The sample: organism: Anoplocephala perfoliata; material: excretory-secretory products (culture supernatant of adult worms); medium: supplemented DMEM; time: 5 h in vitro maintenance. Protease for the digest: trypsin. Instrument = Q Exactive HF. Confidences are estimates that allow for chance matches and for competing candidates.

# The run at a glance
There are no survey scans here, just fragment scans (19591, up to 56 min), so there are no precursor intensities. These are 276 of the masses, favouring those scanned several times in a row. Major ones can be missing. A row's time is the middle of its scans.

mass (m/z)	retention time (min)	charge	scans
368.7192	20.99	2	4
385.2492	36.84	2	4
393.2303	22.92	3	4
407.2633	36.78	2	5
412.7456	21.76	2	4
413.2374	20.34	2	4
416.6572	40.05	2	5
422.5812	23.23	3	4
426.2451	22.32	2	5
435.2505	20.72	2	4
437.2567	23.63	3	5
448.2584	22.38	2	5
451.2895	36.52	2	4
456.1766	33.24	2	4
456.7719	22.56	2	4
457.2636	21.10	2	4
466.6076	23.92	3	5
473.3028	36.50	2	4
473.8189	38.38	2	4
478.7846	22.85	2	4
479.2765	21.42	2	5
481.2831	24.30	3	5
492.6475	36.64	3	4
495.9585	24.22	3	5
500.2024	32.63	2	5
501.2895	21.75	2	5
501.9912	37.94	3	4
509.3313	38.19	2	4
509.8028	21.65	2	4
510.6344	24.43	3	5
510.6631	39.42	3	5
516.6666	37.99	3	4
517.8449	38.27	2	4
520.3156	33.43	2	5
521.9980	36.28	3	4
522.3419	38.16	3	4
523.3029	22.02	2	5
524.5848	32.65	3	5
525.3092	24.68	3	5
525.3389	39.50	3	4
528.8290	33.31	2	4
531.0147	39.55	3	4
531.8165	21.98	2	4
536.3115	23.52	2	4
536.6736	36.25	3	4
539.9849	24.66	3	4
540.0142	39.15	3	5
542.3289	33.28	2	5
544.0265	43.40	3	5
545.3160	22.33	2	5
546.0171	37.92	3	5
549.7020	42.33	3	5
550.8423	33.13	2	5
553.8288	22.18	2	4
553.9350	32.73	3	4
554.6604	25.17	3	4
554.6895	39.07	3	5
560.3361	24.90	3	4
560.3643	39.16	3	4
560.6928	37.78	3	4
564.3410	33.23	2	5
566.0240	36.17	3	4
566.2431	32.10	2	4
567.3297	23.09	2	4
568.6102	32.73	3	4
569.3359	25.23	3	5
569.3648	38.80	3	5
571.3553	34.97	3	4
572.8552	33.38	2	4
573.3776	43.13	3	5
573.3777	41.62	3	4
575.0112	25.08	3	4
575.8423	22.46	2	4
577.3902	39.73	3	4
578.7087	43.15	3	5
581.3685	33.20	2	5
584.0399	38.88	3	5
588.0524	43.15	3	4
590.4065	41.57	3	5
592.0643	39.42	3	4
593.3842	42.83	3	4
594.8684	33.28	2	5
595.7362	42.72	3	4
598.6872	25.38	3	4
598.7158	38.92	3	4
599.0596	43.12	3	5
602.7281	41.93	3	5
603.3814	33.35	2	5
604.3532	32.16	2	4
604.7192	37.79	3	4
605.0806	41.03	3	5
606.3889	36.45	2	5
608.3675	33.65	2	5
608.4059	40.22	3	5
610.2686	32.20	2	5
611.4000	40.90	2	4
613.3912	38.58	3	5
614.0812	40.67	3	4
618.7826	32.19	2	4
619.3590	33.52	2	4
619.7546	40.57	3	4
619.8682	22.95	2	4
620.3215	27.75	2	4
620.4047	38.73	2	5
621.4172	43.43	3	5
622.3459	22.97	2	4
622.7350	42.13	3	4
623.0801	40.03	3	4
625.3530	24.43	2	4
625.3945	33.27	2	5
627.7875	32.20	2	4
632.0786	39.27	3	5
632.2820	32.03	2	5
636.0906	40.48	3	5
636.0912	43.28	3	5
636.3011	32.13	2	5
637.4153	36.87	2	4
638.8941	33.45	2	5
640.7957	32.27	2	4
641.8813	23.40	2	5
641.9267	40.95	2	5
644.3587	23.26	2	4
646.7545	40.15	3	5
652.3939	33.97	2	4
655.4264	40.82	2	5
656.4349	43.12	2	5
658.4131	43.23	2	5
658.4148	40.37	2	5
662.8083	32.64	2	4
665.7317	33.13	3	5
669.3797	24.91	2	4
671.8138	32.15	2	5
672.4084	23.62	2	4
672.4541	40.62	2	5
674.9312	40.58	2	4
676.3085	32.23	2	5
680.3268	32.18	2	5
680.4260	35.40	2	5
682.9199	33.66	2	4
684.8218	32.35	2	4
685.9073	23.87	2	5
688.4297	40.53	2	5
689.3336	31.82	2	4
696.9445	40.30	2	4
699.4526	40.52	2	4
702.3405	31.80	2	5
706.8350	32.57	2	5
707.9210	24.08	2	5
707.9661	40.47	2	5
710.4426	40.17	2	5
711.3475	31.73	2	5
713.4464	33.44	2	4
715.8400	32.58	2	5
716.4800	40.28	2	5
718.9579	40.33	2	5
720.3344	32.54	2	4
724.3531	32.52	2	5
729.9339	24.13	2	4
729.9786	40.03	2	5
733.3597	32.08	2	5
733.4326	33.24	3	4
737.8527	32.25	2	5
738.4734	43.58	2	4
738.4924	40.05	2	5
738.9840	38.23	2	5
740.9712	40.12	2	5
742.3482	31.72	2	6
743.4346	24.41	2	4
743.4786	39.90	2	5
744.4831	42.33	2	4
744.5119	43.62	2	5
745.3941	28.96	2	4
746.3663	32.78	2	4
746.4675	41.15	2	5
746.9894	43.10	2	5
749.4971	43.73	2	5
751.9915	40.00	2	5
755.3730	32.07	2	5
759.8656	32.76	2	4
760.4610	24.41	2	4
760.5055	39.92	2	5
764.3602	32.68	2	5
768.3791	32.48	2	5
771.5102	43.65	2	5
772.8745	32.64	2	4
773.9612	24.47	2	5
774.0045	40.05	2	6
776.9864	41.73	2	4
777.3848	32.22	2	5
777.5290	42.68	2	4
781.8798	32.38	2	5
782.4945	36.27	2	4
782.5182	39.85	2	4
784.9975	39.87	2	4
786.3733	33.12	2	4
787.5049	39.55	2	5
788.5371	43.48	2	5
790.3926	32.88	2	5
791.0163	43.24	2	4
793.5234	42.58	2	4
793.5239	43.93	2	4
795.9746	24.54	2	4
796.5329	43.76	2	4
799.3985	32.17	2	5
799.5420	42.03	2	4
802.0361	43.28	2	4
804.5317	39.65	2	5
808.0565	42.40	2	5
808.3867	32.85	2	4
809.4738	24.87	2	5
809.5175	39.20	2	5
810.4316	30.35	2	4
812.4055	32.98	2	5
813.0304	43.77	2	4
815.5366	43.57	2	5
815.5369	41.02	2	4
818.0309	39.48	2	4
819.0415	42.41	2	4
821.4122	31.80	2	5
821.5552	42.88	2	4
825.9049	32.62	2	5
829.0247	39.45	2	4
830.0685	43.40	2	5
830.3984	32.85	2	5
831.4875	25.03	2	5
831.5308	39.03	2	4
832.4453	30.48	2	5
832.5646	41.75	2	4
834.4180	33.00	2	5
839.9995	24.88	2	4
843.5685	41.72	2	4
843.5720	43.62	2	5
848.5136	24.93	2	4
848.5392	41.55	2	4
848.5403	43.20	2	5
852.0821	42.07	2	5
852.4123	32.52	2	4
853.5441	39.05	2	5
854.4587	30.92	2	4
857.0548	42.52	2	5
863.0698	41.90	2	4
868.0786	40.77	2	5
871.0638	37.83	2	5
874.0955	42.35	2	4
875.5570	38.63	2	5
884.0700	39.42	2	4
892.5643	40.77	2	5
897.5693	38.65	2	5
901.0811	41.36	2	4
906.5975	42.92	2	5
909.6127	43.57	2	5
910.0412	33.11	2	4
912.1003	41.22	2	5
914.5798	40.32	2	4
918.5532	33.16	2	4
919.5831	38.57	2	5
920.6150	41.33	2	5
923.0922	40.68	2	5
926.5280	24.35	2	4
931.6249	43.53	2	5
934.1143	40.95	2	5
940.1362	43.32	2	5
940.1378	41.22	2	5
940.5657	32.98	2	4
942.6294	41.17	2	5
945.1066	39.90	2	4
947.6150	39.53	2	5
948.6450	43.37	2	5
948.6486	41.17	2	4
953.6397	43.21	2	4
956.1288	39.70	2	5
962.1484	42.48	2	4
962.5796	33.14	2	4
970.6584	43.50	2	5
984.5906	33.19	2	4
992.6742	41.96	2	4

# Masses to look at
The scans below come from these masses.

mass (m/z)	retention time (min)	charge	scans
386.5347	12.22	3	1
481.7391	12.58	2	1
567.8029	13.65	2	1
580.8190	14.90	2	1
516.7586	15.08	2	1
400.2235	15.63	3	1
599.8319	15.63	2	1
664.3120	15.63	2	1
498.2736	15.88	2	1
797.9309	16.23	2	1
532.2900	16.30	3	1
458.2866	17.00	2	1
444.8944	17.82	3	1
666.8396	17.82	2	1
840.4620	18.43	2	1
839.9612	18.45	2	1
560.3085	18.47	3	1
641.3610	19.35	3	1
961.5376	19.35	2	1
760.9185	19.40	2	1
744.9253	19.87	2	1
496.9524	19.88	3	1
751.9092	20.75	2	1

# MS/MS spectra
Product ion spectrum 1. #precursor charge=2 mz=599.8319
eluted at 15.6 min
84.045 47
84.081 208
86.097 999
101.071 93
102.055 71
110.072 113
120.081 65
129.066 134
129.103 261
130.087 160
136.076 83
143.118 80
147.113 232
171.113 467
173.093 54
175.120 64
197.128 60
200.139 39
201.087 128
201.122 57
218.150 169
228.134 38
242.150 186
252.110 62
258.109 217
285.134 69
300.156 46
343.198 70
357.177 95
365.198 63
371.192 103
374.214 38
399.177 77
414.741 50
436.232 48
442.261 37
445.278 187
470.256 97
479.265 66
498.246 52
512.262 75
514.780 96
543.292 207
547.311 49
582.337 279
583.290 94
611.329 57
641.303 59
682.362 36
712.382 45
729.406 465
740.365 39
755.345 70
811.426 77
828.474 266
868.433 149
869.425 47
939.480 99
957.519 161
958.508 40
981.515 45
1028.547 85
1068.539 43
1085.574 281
Leading candidate: IGAEVFHNLAK
P(correct): 99%
Assignments:
- y1, 147.113
- y2, 218.150
- y4, 445.278
- y5, 582.337
- y6, 729.406
- y7, 828.474
- y7^2, 414.741
- y8, 957.519
- y8^2, 479.265
- y9, 1028.547
- y9^2, 514.780
- y10, 1085.574
- y10^2, 543.292
- b2, 171.113
- b3, 242.150
- b4, 371.192
- b8, 868.433
- b9, 981.515
- y1-H2O, 129.103
- y1-NH3, 130.087
- y2-H2O, 200.139
- y2-NH3, 201.122
- y6-NH3, 712.382
- y10-NH3, 1068.539
- a2, 143.118
- a4, 343.198
- internal GA-CO, 101.071
- internal GA, 129.066
- internal AE-CO, 173.093
- internal AE, 201.087
- internal NL, 228.134
- internal HN, 252.110
- internal GAE, 258.109
- internal FH, 285.134
- internal AEV, 300.156
- internal GAEV, 357.177
- internal FHN, 399.177
- internal HNLA, 436.232
- internal VFHN, 498.246
- internal FHNL, 512.262
- Imm-E-H2O, 84.045
- Imm-K-NH3, 84.081
- Imm-L/I, 86.097
- Imm-E, 102.055
- Imm-H, 110.072
- Imm-F, 120.081

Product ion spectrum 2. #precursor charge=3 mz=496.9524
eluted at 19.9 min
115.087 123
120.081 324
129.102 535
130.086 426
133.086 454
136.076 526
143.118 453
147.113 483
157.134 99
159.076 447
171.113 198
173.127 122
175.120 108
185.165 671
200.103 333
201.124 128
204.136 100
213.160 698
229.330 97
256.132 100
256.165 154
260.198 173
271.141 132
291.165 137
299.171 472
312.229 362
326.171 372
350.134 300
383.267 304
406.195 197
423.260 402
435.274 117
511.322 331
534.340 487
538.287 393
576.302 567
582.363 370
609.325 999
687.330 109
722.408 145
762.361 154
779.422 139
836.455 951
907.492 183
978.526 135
Leading candidate: VLVAQAAGGLADYLK
P(correct): 99%
Assignments:
- y1, 147.113
- y2, 260.198
- y3, 423.260
- y4, 538.287
- y5, 609.325
- y6, 722.408
- y7, 779.422
- y8, 836.455
- y9, 907.492
- y10, 978.526
- b2, 213.160
- b3, 312.229
- b4, 383.267
- b5, 511.322
- b6, 582.363
- y1-H2O, 129.102
- y1-NH3, 130.086
- a2, 185.165
- internal VA-CO, 143.118
- internal VA, 171.113
- internal AQ, 200.103
- internal AQA, 271.141
- internal VAQ, 299.171
- internal ADY, 350.134
- Imm-Y, 136.076

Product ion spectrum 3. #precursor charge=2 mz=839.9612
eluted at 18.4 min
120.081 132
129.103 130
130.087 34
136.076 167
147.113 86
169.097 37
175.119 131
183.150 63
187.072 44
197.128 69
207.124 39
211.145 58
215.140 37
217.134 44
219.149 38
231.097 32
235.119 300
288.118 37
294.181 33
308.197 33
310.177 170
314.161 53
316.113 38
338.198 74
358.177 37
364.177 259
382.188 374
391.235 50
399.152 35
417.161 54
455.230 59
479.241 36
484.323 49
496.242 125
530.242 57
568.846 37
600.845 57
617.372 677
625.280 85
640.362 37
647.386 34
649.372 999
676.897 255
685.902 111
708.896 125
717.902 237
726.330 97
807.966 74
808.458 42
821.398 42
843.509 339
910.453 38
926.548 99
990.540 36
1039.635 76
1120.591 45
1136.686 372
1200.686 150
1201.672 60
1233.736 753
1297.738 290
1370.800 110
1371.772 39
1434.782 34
Leading candidate: FPHPPLM[Oxidation]PVYPVLR
P(correct): 99%
Assignments:
- y1, 175.119
- y4, 484.323
- y5, 647.386
- y7, 843.509
- y8, 990.540
- y10, 1200.686
- y10^2, 600.845
- y11, 1297.738
- y11^2, 649.372
- y12, 1434.782
- y12^2, 717.902
- b3, 382.188
- b4, 479.241
- y8-CH4SO, 926.548
- y9-CH4SO, 1039.635
- y10-CH4SO, 1136.686
- y10-CH4SO^2, 568.846
- y11-CH4SO, 1233.736
- y11-CH4SO^2, 617.372
- y12-CH4SO, 1370.800
- y12-CH4SO^2, 685.902
- b3-H2O, 364.177
- a2, 217.134
- p-CH4SO^2, 807.966
- internal PL-CO, 183.150
- internal PV, 197.128
- internal PH-CO, 207.124
- internal PL, 211.145
- internal PH, 235.119
- internal PPL, 308.197
- internal PLM[Oxidation], 358.177
- internal PPLM[Oxidation], 455.230
- Imm-F, 120.081
- Imm-Y, 136.076

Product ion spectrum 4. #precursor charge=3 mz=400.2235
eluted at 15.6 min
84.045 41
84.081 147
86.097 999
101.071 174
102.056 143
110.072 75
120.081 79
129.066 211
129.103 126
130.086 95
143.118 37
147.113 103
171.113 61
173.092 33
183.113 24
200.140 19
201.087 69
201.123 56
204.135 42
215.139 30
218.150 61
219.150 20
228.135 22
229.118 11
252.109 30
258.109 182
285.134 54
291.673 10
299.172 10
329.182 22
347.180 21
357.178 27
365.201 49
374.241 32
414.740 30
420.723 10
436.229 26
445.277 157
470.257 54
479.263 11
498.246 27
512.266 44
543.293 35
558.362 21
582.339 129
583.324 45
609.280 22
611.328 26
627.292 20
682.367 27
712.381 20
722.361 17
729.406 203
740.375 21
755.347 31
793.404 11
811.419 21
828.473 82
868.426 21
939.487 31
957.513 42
The same neutral mass as scan 1, at another charge and at about the same time. The peaks in common include that scan's y4, y5, y6, y7, y7^2, y8, y8^2 and y10^2.
Leading candidate: IGAEVFHNLAK
P(correct): 99%
Assignments:
- y1, 147.113
- y2, 218.150
- y4, 445.277
- y5, 582.339
- y5^2, 291.673
- y6, 729.406
- y6^2, 365.201
- y7, 828.473
- y7^2, 414.740
- y8, 957.513
- y8^2, 479.263
- y10^2, 543.293
- b2, 171.113
- b5, 470.257
- b8, 868.426
- y1-H2O, 129.103
- y1-NH3, 130.086
- y2-H2O, 200.140
- y2-NH3, 201.123
- y6-NH3, 712.381
- a2, 143.118
- internal GA-CO, 101.071
- internal GA, 129.066
- internal AE-CO, 173.092
- internal AE, 201.087
- internal NL, 228.135
- internal EV, 229.118
- internal HN, 252.109
- internal GAE, 258.109
- internal FH, 285.134
- internal NLA, 299.172
- internal GAEV, 357.178
- internal HNLA, 436.229
- internal VFHN, 498.246
- internal FHNL, 512.266
- Imm-E-H2O, 84.045
- Imm-K-NH3, 84.081
- Imm-L/I, 86.097
- Imm-E, 102.056
- Imm-H, 110.072
- Imm-F, 120.081

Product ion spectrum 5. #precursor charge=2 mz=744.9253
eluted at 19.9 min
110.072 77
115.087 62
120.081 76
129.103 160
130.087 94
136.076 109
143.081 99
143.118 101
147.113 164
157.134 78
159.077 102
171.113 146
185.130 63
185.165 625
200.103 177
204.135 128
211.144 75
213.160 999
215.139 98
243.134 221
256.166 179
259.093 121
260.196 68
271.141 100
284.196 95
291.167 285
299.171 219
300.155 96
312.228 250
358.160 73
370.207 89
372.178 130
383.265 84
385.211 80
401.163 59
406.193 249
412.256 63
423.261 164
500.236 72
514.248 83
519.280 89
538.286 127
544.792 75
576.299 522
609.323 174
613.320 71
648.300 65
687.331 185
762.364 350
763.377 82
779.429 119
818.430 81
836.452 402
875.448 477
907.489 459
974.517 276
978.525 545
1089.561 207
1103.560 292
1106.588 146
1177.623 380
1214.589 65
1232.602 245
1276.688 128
Same neutral mass as scan 2, in a different charge state and at about the same time. Shared peaks include scan 2's y2, y3, y4, y5, y7, y8, y9 and y10.
Leading candidate: VLVAQAAGGLADYLK
P(correct): 99%
Assignments:
- y1, 147.113
- y2, 260.196
- y3, 423.261
- y4, 538.286
- y5, 609.323
- y7, 779.429
- y8, 836.452
- y9, 907.489
- y10, 978.525
- y11, 1106.588
- y12, 1177.623
- y13, 1276.688
- b2, 213.160
- b3, 312.228
- b4, 383.265
- y1-H2O, 129.103
- y1-NH3, 130.087
- y11-NH3, 1089.561
- y11-H2O^2, 544.792
- a2, 185.165
- internal AA-CO, 115.087
- internal AA, 143.081
- internal VA-CO, 143.118
- internal LA-CO, 157.134
- internal VA, 171.113
- internal LA, 185.130
- internal AQ, 200.103
- internal AQA, 271.141
- internal LVA, 284.196
- internal VAQ, 299.171
- internal LAD, 300.155
- internal VAQA, 370.207
- internal LVAQ, 412.256
- Imm-Y, 136.076

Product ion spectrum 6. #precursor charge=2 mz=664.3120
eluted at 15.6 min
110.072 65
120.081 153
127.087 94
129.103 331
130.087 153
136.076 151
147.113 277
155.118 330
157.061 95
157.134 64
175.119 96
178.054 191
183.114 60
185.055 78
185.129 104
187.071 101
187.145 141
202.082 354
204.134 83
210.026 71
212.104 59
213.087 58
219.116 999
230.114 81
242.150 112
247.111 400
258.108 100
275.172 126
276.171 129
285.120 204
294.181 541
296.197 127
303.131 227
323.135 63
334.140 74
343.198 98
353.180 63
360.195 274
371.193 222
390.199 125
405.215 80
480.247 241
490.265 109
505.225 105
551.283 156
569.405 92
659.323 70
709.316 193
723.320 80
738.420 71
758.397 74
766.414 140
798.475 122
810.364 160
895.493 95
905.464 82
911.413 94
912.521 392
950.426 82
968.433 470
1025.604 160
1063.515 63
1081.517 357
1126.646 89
Leading candidate: M[Oxidation]VIGTTGFDDAGK
P(correct): 99%
Assignments:
- y1, 147.113
- y2, 204.134
- y3, 275.172
- y4, 390.199
- y5, 505.225
- y7, 709.316
- y8, 810.364
- y9, 911.413
- y10, 968.433
- y11, 1081.517
- b2, 247.111
- b3, 360.195
- y1-H2O, 129.103
- y1-NH3, 130.087
- y10-H2O, 950.426
- y11-H2O, 1063.515
- b2-CH4SO, 183.114
- b3-CH4SO, 296.197
- a2, 219.116
- Imm-F, 120.081

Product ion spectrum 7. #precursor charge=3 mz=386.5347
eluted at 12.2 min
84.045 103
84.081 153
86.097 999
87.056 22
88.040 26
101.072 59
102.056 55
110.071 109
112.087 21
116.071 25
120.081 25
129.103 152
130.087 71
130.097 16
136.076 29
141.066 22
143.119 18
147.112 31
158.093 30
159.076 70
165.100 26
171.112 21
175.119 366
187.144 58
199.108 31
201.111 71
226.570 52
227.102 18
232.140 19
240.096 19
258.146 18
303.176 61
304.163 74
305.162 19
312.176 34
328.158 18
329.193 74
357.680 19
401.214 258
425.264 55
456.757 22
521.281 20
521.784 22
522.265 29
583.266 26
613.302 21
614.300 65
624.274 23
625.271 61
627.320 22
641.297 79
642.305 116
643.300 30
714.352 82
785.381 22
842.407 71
Leading candidate: ITTGASSDIHR
P(correct): 90%
Assignments:
- y1, 175.119
- y2, 312.176
- y3, 425.264
- y5, 627.320
- y6, 714.352
- y6^2, 357.680
- y7, 785.381
- y8, 842.407
- y1-NH3, 158.093
- y5-H2O^2, 305.162
- a2, 187.144
- internal TG-H2O, 141.066
- internal TG, 159.076
- Imm-L/I, 86.097
- Imm-D, 88.040
- Imm-H, 110.071
- Imm-R-NH3, 112.087

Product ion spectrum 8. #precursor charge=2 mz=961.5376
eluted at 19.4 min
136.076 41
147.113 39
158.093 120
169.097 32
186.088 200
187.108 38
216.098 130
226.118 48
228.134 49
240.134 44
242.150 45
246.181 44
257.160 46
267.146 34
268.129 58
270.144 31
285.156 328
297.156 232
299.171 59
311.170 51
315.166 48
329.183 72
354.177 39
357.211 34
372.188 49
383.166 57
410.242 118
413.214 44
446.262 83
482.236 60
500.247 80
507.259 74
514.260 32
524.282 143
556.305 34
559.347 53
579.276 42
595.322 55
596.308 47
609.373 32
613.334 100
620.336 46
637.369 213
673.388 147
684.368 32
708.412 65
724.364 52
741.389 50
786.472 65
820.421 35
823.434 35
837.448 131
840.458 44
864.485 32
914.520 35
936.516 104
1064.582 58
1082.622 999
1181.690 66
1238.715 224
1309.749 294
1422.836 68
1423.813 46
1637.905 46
Leading candidate: NAVSQIAGVPAQINIAEVK
P(correct): 99%
Assignments:
- y1, 147.113
- y2, 246.181
- y4, 446.262
- y5, 559.347
- y6, 673.388
- y7, 786.472
- y10, 1082.622
- y11, 1181.690
- y12, 1238.715
- y13, 1309.749
- y14, 1422.836
- b2, 186.088
- b3, 285.156
- b4, 372.188
- b5, 500.247
- b6, 613.334
- b7, 684.368
- b8, 741.389
- b9, 840.458
- y3-H2O, 357.211
- b3-H2O, 267.146
- b3-NH3, 268.129
- b4-H2O, 354.177
- b5-H2O, 482.236
- b6-H2O, 595.322
- b6-NH3, 596.308
- b8-NH3, 724.364
- b9-NH3, 823.434
- a2, 158.093
- a3, 257.160
- internal PA, 169.097
- internal VS, 187.108
- internal SQ, 216.098
- internal IN, 228.134
- internal QI, 242.150
- internal PAQ, 297.156
- internal NIA, 299.171
- internal SQI-H2O, 311.170
- internal VSQ, 315.166
- internal SQI, 329.183
- internal PAQI, 410.242
- internal PAQIN, 524.282
- internal PAQINI, 637.369

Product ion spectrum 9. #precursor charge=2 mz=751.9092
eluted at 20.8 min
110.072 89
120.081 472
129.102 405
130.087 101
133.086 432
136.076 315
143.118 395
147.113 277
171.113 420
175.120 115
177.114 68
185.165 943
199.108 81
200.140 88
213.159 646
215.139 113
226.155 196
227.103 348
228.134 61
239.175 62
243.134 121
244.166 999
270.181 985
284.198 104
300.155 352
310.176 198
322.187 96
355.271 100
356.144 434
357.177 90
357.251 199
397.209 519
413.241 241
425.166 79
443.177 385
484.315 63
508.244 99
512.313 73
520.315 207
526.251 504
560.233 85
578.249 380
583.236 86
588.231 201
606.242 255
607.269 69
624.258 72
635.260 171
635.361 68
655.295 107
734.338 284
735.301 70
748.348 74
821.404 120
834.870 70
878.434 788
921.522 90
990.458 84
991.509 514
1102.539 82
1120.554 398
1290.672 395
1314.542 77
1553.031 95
Leading candidate: IVGLEIGADDYIPK
P(correct): 85%
Assignments:
- y1, 147.113
- y2, 244.166
- y3, 357.251
- y4, 520.315
- y7, 821.404
- y8, 878.434
- y9, 991.509
- y10, 1120.554
- y12, 1290.672
- b2, 213.159
- b3, 270.181
- b5, 512.313
- y1-H2O, 129.102
- y1-NH3, 130.087
- y2-H2O, 226.155
- y10-H2O, 1102.539
- a2, 185.165
- a5, 484.315
- internal GL-CO, 143.118
- internal GL, 171.113
- internal LE-CO, 215.139
- internal LE, 243.134
- internal GLE, 300.155
- internal IGAD, 357.177
- internal GLEI, 413.241
- Imm-Y, 136.076

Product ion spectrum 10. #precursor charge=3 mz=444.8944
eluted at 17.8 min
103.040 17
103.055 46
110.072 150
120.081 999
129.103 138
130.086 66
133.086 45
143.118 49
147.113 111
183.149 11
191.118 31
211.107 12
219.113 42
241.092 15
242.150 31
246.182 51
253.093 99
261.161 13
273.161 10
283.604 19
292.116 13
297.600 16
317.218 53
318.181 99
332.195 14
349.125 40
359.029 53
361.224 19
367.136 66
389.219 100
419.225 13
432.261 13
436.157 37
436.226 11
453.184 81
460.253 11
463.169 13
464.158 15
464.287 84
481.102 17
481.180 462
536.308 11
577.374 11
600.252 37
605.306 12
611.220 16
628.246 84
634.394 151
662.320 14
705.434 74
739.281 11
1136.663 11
Leading candidate: HNDNFAGLFAVK
P(correct): 98%
Assignments:
- y1, 147.113
- y2, 246.182
- y3, 317.218
- y4, 464.287
- y5, 577.374
- y6, 634.394
- y7, 705.434
- b3, 367.136
- b4, 481.180
- b4^2, 241.092
- b5, 628.246
- y1-H2O, 129.103
- y1-NH3, 130.086
- b3-H2O, 349.125
- b4-H2O, 463.169
- b4-NH3, 464.158
- b5-NH3, 611.220
- b7-NH3, 739.281
- a4, 453.184
- a5, 600.252
- internal FA-CO, 191.118
- internal FA, 219.113
- internal AGL, 242.150
- internal LF, 261.161
- internal GLF, 318.181
- internal LFA, 332.195
- internal FAGL, 389.219
- Imm-H, 110.072
- Imm-F, 120.081

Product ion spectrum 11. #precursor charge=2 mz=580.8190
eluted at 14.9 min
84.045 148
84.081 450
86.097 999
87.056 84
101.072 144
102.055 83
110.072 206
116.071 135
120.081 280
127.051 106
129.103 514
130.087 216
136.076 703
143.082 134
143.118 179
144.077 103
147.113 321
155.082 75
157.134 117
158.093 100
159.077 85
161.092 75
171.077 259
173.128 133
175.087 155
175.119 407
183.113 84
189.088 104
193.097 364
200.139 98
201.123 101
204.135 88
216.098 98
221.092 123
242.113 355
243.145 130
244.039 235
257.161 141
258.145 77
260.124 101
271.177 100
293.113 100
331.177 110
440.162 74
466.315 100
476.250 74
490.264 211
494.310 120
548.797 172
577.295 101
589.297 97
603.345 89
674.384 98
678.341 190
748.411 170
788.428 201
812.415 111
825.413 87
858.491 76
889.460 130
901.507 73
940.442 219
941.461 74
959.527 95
Leading candidate: STALNALTNQK
P(correct): 99%
Assignments:
- y1, 147.113
- y4, 490.264
- y5, 603.345
- y6, 674.384
- y7, 788.428
- y8, 901.507
- b2, 189.088
- b3, 260.124
- y1-H2O, 129.103
- y1-NH3, 130.087
- y2-H2O, 257.161
- y2-NH3, 258.145
- b2-H2O, 171.077
- b3-H2O, 242.113
- a2, 161.092
- Imm-Q-NH3, 84.045
- Imm-K-NH3, 84.081
- Imm-L/I, 86.097
- Imm-N, 87.056
- Imm-Q, 101.072

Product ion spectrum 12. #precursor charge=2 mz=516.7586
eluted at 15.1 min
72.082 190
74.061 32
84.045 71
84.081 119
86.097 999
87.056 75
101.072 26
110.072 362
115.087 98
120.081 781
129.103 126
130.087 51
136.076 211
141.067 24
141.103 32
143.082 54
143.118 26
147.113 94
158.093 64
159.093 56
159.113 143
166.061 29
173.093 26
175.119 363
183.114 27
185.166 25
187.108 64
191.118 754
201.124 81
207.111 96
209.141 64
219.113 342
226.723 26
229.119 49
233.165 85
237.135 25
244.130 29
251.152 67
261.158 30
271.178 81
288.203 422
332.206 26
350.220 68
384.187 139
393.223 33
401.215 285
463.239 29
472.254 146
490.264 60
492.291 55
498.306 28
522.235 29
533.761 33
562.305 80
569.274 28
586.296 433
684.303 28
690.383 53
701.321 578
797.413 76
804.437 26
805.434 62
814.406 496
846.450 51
Leading candidate: AFLDNAPER
P(correct): 95%
Assignments:
- y1, 175.119
- y3, 401.215
- y4, 472.254
- y5, 586.296
- y6, 701.321
- y7, 814.406
- b2, 219.113
- y1-NH3, 158.093
- y3-NH3, 384.187
- y5-NH3, 569.274
- a2, 191.118
- internal LD-CO, 201.124
- internal LD, 229.119
- Imm-E-H2O, 84.045
- Imm-L/I, 86.097
- Imm-N, 87.056
- Imm-F, 120.081

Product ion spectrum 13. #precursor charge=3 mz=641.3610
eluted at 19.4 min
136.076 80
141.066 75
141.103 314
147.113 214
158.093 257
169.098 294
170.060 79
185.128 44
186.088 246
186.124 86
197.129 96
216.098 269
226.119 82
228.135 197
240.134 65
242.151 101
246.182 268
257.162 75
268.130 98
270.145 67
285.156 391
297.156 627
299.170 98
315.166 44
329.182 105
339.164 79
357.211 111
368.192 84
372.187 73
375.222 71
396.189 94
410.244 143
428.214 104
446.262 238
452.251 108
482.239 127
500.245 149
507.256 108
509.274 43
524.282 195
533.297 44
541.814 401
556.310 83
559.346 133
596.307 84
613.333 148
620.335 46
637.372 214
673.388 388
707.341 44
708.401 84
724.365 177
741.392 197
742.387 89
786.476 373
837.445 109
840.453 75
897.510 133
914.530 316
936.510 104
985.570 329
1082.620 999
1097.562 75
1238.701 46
The same neutral mass as scan 8, at another charge and at about the same time. Shared peaks include that scan's y1, y2, y4, y5, y6, y7, y10 and y12.
Leading candidate: NAVSQIAGVPAQINIAEVK
P(correct): 99%
Assignments:
- y1, 147.113
- y2, 246.182
- y3, 375.222
- y4, 446.262
- y5, 559.346
- y6, 673.388
- y7, 786.476
- y8, 914.530
- y9, 985.570
- y10, 1082.620
- y10^2, 541.814
- y12, 1238.701
- b2, 186.088
- b3, 285.156
- b4, 372.187
- b5, 500.245
- b6, 613.333
- b8, 741.392
- b9, 840.453
- y3-H2O, 357.211
- y8-NH3, 897.510
- y10-NH3^2, 533.297
- b3-NH3, 268.130
- b5-H2O, 482.239
- b6-NH3, 596.307
- b8-NH3, 724.365
- a2, 158.093
- a3, 257.162
- internal PA-CO, 141.103
- internal PA, 169.098
- internal IA, 185.128
- internal VP, 197.129
- internal SQ, 216.098
- internal IN, 228.135
- internal QI, 242.151
- internal PAQ, 297.156
- internal NIA, 299.170
- internal VSQ, 315.166
- internal SQI, 329.182
- internal NIAE, 428.214
- internal PAQIN, 524.282
- internal PAQINI, 637.372

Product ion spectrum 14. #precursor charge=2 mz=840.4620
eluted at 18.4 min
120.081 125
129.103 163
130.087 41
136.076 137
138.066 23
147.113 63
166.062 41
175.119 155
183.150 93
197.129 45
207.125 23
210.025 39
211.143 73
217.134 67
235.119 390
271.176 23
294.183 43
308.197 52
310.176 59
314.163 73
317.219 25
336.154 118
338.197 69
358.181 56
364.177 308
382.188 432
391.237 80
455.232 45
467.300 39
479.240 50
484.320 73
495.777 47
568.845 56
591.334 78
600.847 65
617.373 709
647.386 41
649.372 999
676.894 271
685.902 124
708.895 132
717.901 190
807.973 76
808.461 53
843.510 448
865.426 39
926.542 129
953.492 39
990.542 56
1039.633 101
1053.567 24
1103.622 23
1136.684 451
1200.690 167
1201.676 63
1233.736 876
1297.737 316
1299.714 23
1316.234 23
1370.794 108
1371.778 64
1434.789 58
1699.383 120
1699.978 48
Leading candidate: FPHPPLM[Oxidation]PVYPVLR as its M+1 isotope
P(correct): 99%
Assignments:
- y1, 175.119
- y4, 484.320
- y5, 647.386
- y7, 843.510
- y8, 990.542
- y8^2, 495.777
- y9, 1103.622
- y10, 1200.690
- y10^2, 600.847
- y11, 1297.737
- y11^2, 649.372
- y12, 1434.789
- y12^2, 717.901
- b3, 382.188
- b4, 479.240
- y2-NH3, 271.176
- y4-NH3, 467.300
- y8-CH4SO, 926.542
- y9-CH4SO, 1039.633
- y10-CH4SO, 1136.684
- y10-CH4SO^2, 568.845
- y11-CH4SO, 1233.736
- y11-CH4SO^2, 617.373
- y12-CH4SO, 1370.794
- y12-CH4SO^2, 685.902
- b3-H2O, 364.177
- a2, 217.134
- internal PL-CO, 183.150
- internal PV, 197.129
- internal PH-CO, 207.125
- internal PL, 211.143
- internal PH, 235.119
- internal PPL, 308.197
- internal PLM[Oxidation], 358.181
- internal PPLM[Oxidation], 455.232
- Imm-F, 120.081
- Imm-Y, 136.076

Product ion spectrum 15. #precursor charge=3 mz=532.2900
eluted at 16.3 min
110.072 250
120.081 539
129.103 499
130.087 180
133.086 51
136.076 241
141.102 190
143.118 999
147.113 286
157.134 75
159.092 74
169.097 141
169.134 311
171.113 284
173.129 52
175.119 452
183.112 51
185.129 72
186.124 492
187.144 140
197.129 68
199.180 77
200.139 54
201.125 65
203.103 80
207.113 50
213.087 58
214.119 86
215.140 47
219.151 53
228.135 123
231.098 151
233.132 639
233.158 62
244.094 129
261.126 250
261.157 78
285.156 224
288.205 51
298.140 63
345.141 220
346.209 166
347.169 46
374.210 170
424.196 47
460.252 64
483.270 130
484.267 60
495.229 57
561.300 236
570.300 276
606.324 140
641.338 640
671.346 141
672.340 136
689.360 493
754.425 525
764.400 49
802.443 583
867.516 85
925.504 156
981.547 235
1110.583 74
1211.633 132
Leading candidate: GLNVTENLLASHGAAK
P(correct): 99%
Assignments:
- y1, 147.113
- y4, 346.209
- y5, 483.270
- y6, 570.300
- y7, 641.338
- y8, 754.425
- y10, 981.547
- y11, 1110.583
- y12, 1211.633
- y12^2, 606.324
- b2, 171.113
- b3, 285.156
- b14^2, 689.360
- y1-H2O, 129.103
- y1-NH3, 130.087
- y2-H2O, 200.139
- y2-NH3, 201.125
- a2, 143.118
- internal LA-CO, 157.134
- internal LA, 185.129
- internal NV-CO, 186.124
- internal TE-CO, 203.103
- internal TE-H2O, 213.087
- internal NV, 214.119
- internal LN, 228.135
- internal TE, 231.098
- internal EN, 244.094
- internal TEN, 345.141
- Imm-H, 110.072

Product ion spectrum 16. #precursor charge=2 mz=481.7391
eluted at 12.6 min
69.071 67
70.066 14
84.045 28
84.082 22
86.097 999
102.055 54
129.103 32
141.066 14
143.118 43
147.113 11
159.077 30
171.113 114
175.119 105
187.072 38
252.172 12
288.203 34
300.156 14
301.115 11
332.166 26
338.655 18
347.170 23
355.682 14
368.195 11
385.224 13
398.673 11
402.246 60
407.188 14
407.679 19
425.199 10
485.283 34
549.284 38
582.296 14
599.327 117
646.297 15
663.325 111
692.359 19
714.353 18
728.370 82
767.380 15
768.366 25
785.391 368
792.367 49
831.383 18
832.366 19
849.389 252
Leading candidate: IGENM[Oxidation]NIR
P(correct): 99%
Assignments:
- y1, 175.119
- y2, 288.203
- y3, 402.246
- y4, 549.284
- y5, 663.325
- y5^2, 332.166
- y6, 792.367
- y7, 849.389
- y7^2, 425.199
- b2, 171.113
- b3, 300.156
- y3-NH3, 385.224
- y4-CH4SO, 485.283
- y5-CH4SO, 599.327
- y5-NH3, 646.297
- y6-CH4SO, 728.370
- y7-CH4SO, 785.391
- y7-H2O, 831.383
- y7-NH3, 832.366
- a2, 143.118
- internal GE-CO, 159.077
- internal GE, 187.072
- internal GEN, 301.115
- Imm-E-H2O, 84.045
- Imm-L/I, 86.097
- Imm-E, 102.055

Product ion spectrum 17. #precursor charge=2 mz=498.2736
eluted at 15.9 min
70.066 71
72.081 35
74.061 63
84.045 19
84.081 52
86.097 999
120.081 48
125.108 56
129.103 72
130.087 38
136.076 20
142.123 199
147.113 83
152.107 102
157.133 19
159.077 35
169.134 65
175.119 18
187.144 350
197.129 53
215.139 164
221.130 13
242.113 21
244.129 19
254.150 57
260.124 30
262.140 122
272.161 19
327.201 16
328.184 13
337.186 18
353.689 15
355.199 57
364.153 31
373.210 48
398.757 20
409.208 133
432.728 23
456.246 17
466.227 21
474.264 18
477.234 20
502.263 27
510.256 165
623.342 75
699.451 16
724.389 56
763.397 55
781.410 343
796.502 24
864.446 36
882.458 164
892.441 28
Leading candidate: LTGTLTFDK
P(correct): 99%
Assignments:
- y1, 147.113
- y2, 262.140
- y3, 409.208
- y4, 510.256
- y5, 623.342
- y6, 724.389
- y7, 781.410
- y8, 882.458
- b2, 215.139
- b3, 272.161
- b4, 373.210
- y1-H2O, 129.103
- y1-NH3, 130.087
- y2-H2O, 244.129
- y6-H2O^2, 353.689
- y7-H2O, 763.397
- y8-H2O, 864.446
- y8-H2O^2, 432.728
- b2-H2O, 197.129
- b3-H2O, 254.150
- b4-H2O, 355.199
- a2, 187.144
- internal TG, 159.077
- internal TGT-H2O, 242.113
- internal TGT, 260.124
- internal TFD, 364.153
- internal LTFD, 477.234
- Imm-T, 74.061
- Imm-K-NH3, 84.081
- Imm-L/I, 86.097
- Imm-F, 120.081

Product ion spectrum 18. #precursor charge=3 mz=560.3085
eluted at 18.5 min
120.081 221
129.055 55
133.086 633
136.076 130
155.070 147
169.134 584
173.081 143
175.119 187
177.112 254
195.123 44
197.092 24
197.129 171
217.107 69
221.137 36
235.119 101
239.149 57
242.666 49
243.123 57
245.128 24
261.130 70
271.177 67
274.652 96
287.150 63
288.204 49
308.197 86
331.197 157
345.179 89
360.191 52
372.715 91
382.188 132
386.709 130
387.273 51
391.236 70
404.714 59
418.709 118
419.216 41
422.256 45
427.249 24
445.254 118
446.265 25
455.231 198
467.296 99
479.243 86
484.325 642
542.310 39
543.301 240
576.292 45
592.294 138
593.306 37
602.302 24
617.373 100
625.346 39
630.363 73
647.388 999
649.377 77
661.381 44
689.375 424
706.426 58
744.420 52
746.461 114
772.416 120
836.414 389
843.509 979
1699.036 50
The same neutral mass as scan 3, at another charge and at about the same time. Recurring here: scan 3's b3, b4, y1, y4, y5, y7 and y11^2.
Leading candidate: FPHPPLM[Oxidation]PVYPVLR
P(correct): 99%
Assignments:
- y1, 175.119
- y2, 288.204
- y3, 387.273
- y4, 484.325
- y4^2, 242.666
- y5, 647.388
- y6, 746.461
- y7, 843.509
- y7^2, 422.256
- y11^2, 649.377
- b2, 245.128
- b3, 382.188
- b4, 479.243
- b5, 576.292
- b6, 689.375
- b7, 836.414
- b7^2, 418.709
- y2-NH3, 271.177
- y4-NH3, 467.296
- y5-NH3, 630.363
- y11-CH4SO^2, 617.373
- b7-CH4SO, 772.416
- a6, 661.381
- internal PV-CO, 169.134
- internal PV, 197.129
- internal PH, 235.119
- internal PPL, 308.197
- internal PVY, 360.191
- internal HPPL, 445.254
- internal PPLM[Oxidation], 455.231
- internal PHPPL, 542.310
- Imm-F, 120.081
- Imm-Y, 136.076

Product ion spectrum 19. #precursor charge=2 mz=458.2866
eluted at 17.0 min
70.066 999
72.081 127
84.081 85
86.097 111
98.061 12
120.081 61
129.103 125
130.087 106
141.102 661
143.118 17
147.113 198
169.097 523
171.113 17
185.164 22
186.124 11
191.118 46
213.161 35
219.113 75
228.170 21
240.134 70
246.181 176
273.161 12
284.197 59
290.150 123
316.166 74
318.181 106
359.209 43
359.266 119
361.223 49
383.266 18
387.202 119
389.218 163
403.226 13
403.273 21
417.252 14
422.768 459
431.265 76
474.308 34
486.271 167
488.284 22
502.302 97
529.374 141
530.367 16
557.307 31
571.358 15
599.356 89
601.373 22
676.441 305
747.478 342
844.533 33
Leading candidate: APAFAVIVK
P(correct): 99%
Assignments:
- y1, 147.113
- y2, 246.181
- y3, 359.266
- y5, 529.374
- y6, 676.441
- y7, 747.478
- y8, 844.533
- y8^2, 422.768
- b2, 169.097
- b3, 240.134
- b4, 387.202
- b6, 557.307
- y1-H2O, 129.103
- y1-NH3, 130.087
- y2-H2O, 228.170
- a2, 141.102
- a4, 359.209
- internal AV-CO, 143.118
- internal AV, 171.113
- internal VI-CO, 185.164
- internal AF-CO, 191.118
- internal VI, 213.161
- internal AF, 219.113
- internal AVI, 284.197
- internal AFA, 290.150
- internal PAF, 316.166
- internal FAV, 318.181
- internal AVIV, 383.266
- internal AFAV, 389.218
- internal FAVI, 431.265
- internal PAFAV, 486.271
- internal PAFAVI, 599.356
- Imm-P, 70.066
- Imm-V, 72.081
- Imm-K-NH3, 84.081
- Imm-L/I, 86.097
- Imm-F, 120.081

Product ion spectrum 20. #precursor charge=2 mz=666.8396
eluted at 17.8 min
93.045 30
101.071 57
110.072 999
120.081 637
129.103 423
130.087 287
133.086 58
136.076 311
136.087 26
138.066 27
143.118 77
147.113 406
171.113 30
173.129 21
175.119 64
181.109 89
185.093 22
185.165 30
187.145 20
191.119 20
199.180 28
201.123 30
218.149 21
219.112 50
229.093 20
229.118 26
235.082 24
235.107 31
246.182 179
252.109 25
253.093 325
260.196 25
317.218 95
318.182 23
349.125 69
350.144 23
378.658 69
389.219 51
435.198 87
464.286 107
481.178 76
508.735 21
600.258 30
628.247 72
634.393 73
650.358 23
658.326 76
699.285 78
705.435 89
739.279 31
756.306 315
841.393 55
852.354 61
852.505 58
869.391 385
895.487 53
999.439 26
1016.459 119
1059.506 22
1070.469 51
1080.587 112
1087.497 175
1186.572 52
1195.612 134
Same neutral mass as scan 10, at another charge and at about the same time. The peaks in common include scan 10's b4, b5, y1, y2, y3, y4, y6 and y7.
Leading candidate: HNDNFAGLFAVK
P(correct): 99%
Assignments:
- y1, 147.113
- y2, 246.182
- y3, 317.218
- y4, 464.286
- y6, 634.393
- y7, 705.435
- y8, 852.505
- y11, 1195.612
- b2, 252.109
- b4, 481.178
- b5, 628.247
- b6, 699.285
- b6^2, 350.144
- b7, 756.306
- b7^2, 378.658
- b8, 869.391
- b8^2, 435.198
- b9, 1016.459
- b9^2, 508.735
- b10, 1087.497
- b11, 1186.572
- y1-H2O, 129.103
- y1-NH3, 130.087
- b2-NH3, 235.082
- b3-H2O, 349.125
- b7-NH3, 739.279
- b8-NH3, 852.354
- b9-NH3, 999.439
- b10-NH3, 1070.469
- a8, 841.393
- a10, 1059.506
- p-NH3^2, 658.326
- internal GL-CO, 143.118
- internal GL, 171.113
- internal FA-CO, 191.119
- internal FA, 219.112
- internal GLF, 318.182
- internal FAGL, 389.219
- Imm-H, 110.072
- Imm-F, 120.081

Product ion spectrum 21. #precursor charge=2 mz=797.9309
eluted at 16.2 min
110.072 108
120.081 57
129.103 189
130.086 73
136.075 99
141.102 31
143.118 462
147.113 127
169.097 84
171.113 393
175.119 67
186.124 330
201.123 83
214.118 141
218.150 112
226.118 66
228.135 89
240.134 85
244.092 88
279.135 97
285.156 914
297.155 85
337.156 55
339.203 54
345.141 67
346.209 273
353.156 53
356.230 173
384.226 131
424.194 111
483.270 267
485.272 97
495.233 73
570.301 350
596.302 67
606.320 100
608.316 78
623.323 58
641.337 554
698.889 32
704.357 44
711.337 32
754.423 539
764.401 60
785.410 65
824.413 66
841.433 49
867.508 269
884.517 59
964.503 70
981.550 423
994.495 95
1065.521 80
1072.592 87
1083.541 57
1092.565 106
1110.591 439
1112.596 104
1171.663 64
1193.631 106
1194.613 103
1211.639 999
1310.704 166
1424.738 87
The same neutral mass as scan 15, at another charge and at about the same time. Shared peaks include that scan's y5, y6, y7, y8, y10, y11, y12 and y12^2.
Leading candidate: GLNVTENLLASHGAAK
P(correct): 99%
Assignments:
- y1, 147.113
- y2, 218.150
- y4, 346.209
- y5, 483.270
- y6, 570.301
- y7, 641.337
- y8, 754.423
- y9, 867.508
- y10, 981.550
- y11, 1110.591
- y12, 1211.639
- y12^2, 606.320
- y13, 1310.704
- y14, 1424.738
- b2, 171.113
- b3, 285.156
- b4, 384.226
- b5, 485.272
- b11, 1112.596
- y1-H2O, 129.103
- y1-NH3, 130.086
- y2-NH3, 201.123
- y7-H2O, 623.323
- y12-H2O, 1193.631
- y12-NH3, 1194.613
- b6-H2O, 596.302
- b7-NH3, 711.337
- b8-NH3, 824.413
- a2, 143.118
- a4, 356.230
- internal NV-CO, 186.124
- internal NV, 214.118
- internal LN, 228.135
- internal EN, 244.092
- internal TEN, 345.141
- internal ASHG, 353.156
- Imm-H, 110.072

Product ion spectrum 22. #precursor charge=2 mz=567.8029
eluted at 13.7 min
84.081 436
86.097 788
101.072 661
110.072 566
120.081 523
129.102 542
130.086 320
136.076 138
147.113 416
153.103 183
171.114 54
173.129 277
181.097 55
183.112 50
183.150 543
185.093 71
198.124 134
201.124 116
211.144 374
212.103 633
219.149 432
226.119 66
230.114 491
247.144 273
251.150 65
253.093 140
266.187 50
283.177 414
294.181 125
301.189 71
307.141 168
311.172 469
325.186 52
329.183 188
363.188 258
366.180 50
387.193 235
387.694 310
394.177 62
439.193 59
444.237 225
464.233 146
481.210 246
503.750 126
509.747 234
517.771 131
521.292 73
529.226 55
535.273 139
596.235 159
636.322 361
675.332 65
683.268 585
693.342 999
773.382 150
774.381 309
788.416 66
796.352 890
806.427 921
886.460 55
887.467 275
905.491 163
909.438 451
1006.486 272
Leading candidate: GATVIGTATSEK
P(correct): 99%
Assignments:
- y1, 147.113
- y3, 363.188
- y4, 464.233
- y5, 535.273
- y6, 636.322
- y7, 693.342
- y8, 806.427
- y9, 905.491
- b3, 230.114
- b4, 329.183
- y1-H2O, 129.102
- y1-NH3, 130.086
- y7-H2O, 675.332
- y8-H2O, 788.416
- b3-H2O, 212.103
- b4-H2O, 311.172
- a2, 101.072
- a4, 301.189
- internal IG, 171.114
- internal TV-CO, 173.129
- internal TV-H2O, 183.112
- internal TV, 201.124
- Imm-K-NH3, 84.081
- Imm-L/I, 86.097

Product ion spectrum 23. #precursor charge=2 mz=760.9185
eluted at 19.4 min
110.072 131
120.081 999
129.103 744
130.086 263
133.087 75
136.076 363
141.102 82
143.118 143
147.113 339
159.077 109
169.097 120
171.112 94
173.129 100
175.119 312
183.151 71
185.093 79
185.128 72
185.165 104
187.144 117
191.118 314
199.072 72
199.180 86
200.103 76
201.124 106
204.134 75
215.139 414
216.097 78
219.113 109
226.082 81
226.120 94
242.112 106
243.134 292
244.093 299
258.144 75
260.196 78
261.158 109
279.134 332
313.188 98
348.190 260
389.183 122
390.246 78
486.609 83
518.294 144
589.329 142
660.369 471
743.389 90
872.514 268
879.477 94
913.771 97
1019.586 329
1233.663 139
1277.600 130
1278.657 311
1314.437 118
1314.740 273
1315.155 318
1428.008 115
Leading candidate: IETGTFLVAAAVSGGK
P(correct): 99%
Assignments:
- y1, 147.113
- y2, 204.134
- y3, 261.158
- y4, 348.190
- y6, 518.294
- y7, 589.329
- y8, 660.369
- y10, 872.514
- y11, 1019.586
- b2, 243.134
- y1-H2O, 129.103
- y1-NH3, 130.086
- a2, 215.139
- internal AVS, 258.144
- internal VAAA, 313.188
- Imm-F, 120.081

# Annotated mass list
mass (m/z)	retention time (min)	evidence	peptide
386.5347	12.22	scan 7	ITTGASSDIHR
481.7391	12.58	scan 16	IGENM[Oxidation]NIR
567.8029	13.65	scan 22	GATVIGTATSEK
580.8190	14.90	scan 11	STALNALTNQK
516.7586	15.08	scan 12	AFLDNAPER
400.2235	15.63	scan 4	IGAEVFHNLAK
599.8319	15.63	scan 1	IGAEVFHNLAK
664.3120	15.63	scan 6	M[Oxidation]VIGTTGFDDAGK
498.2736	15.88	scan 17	LTGTLTFDK
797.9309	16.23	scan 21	GLNVTENLLASHGAAK
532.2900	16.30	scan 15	GLNVTENLLASHGAAK
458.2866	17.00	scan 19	APAFAVIVK
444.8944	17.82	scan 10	HNDNFAGLFAVK
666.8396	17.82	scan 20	HNDNFAGLFAVK
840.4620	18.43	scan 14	FPHPPLM[Oxidation]PVYPVLR as its M+1 isotope
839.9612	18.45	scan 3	FPHPPLM[Oxidation]PVYPVLR
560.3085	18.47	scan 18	FPHPPLM[Oxidation]PVYPVLR
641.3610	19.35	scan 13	NAVSQIAGVPAQINIAEVK
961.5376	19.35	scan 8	NAVSQIAGVPAQINIAEVK
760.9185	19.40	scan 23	IETGTFLVAAAVSGGK
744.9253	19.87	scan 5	VLVAQAAGGLADYLK
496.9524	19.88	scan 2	VLVAQAAGGLADYLK
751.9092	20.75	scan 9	IVGLEIGADDYIPK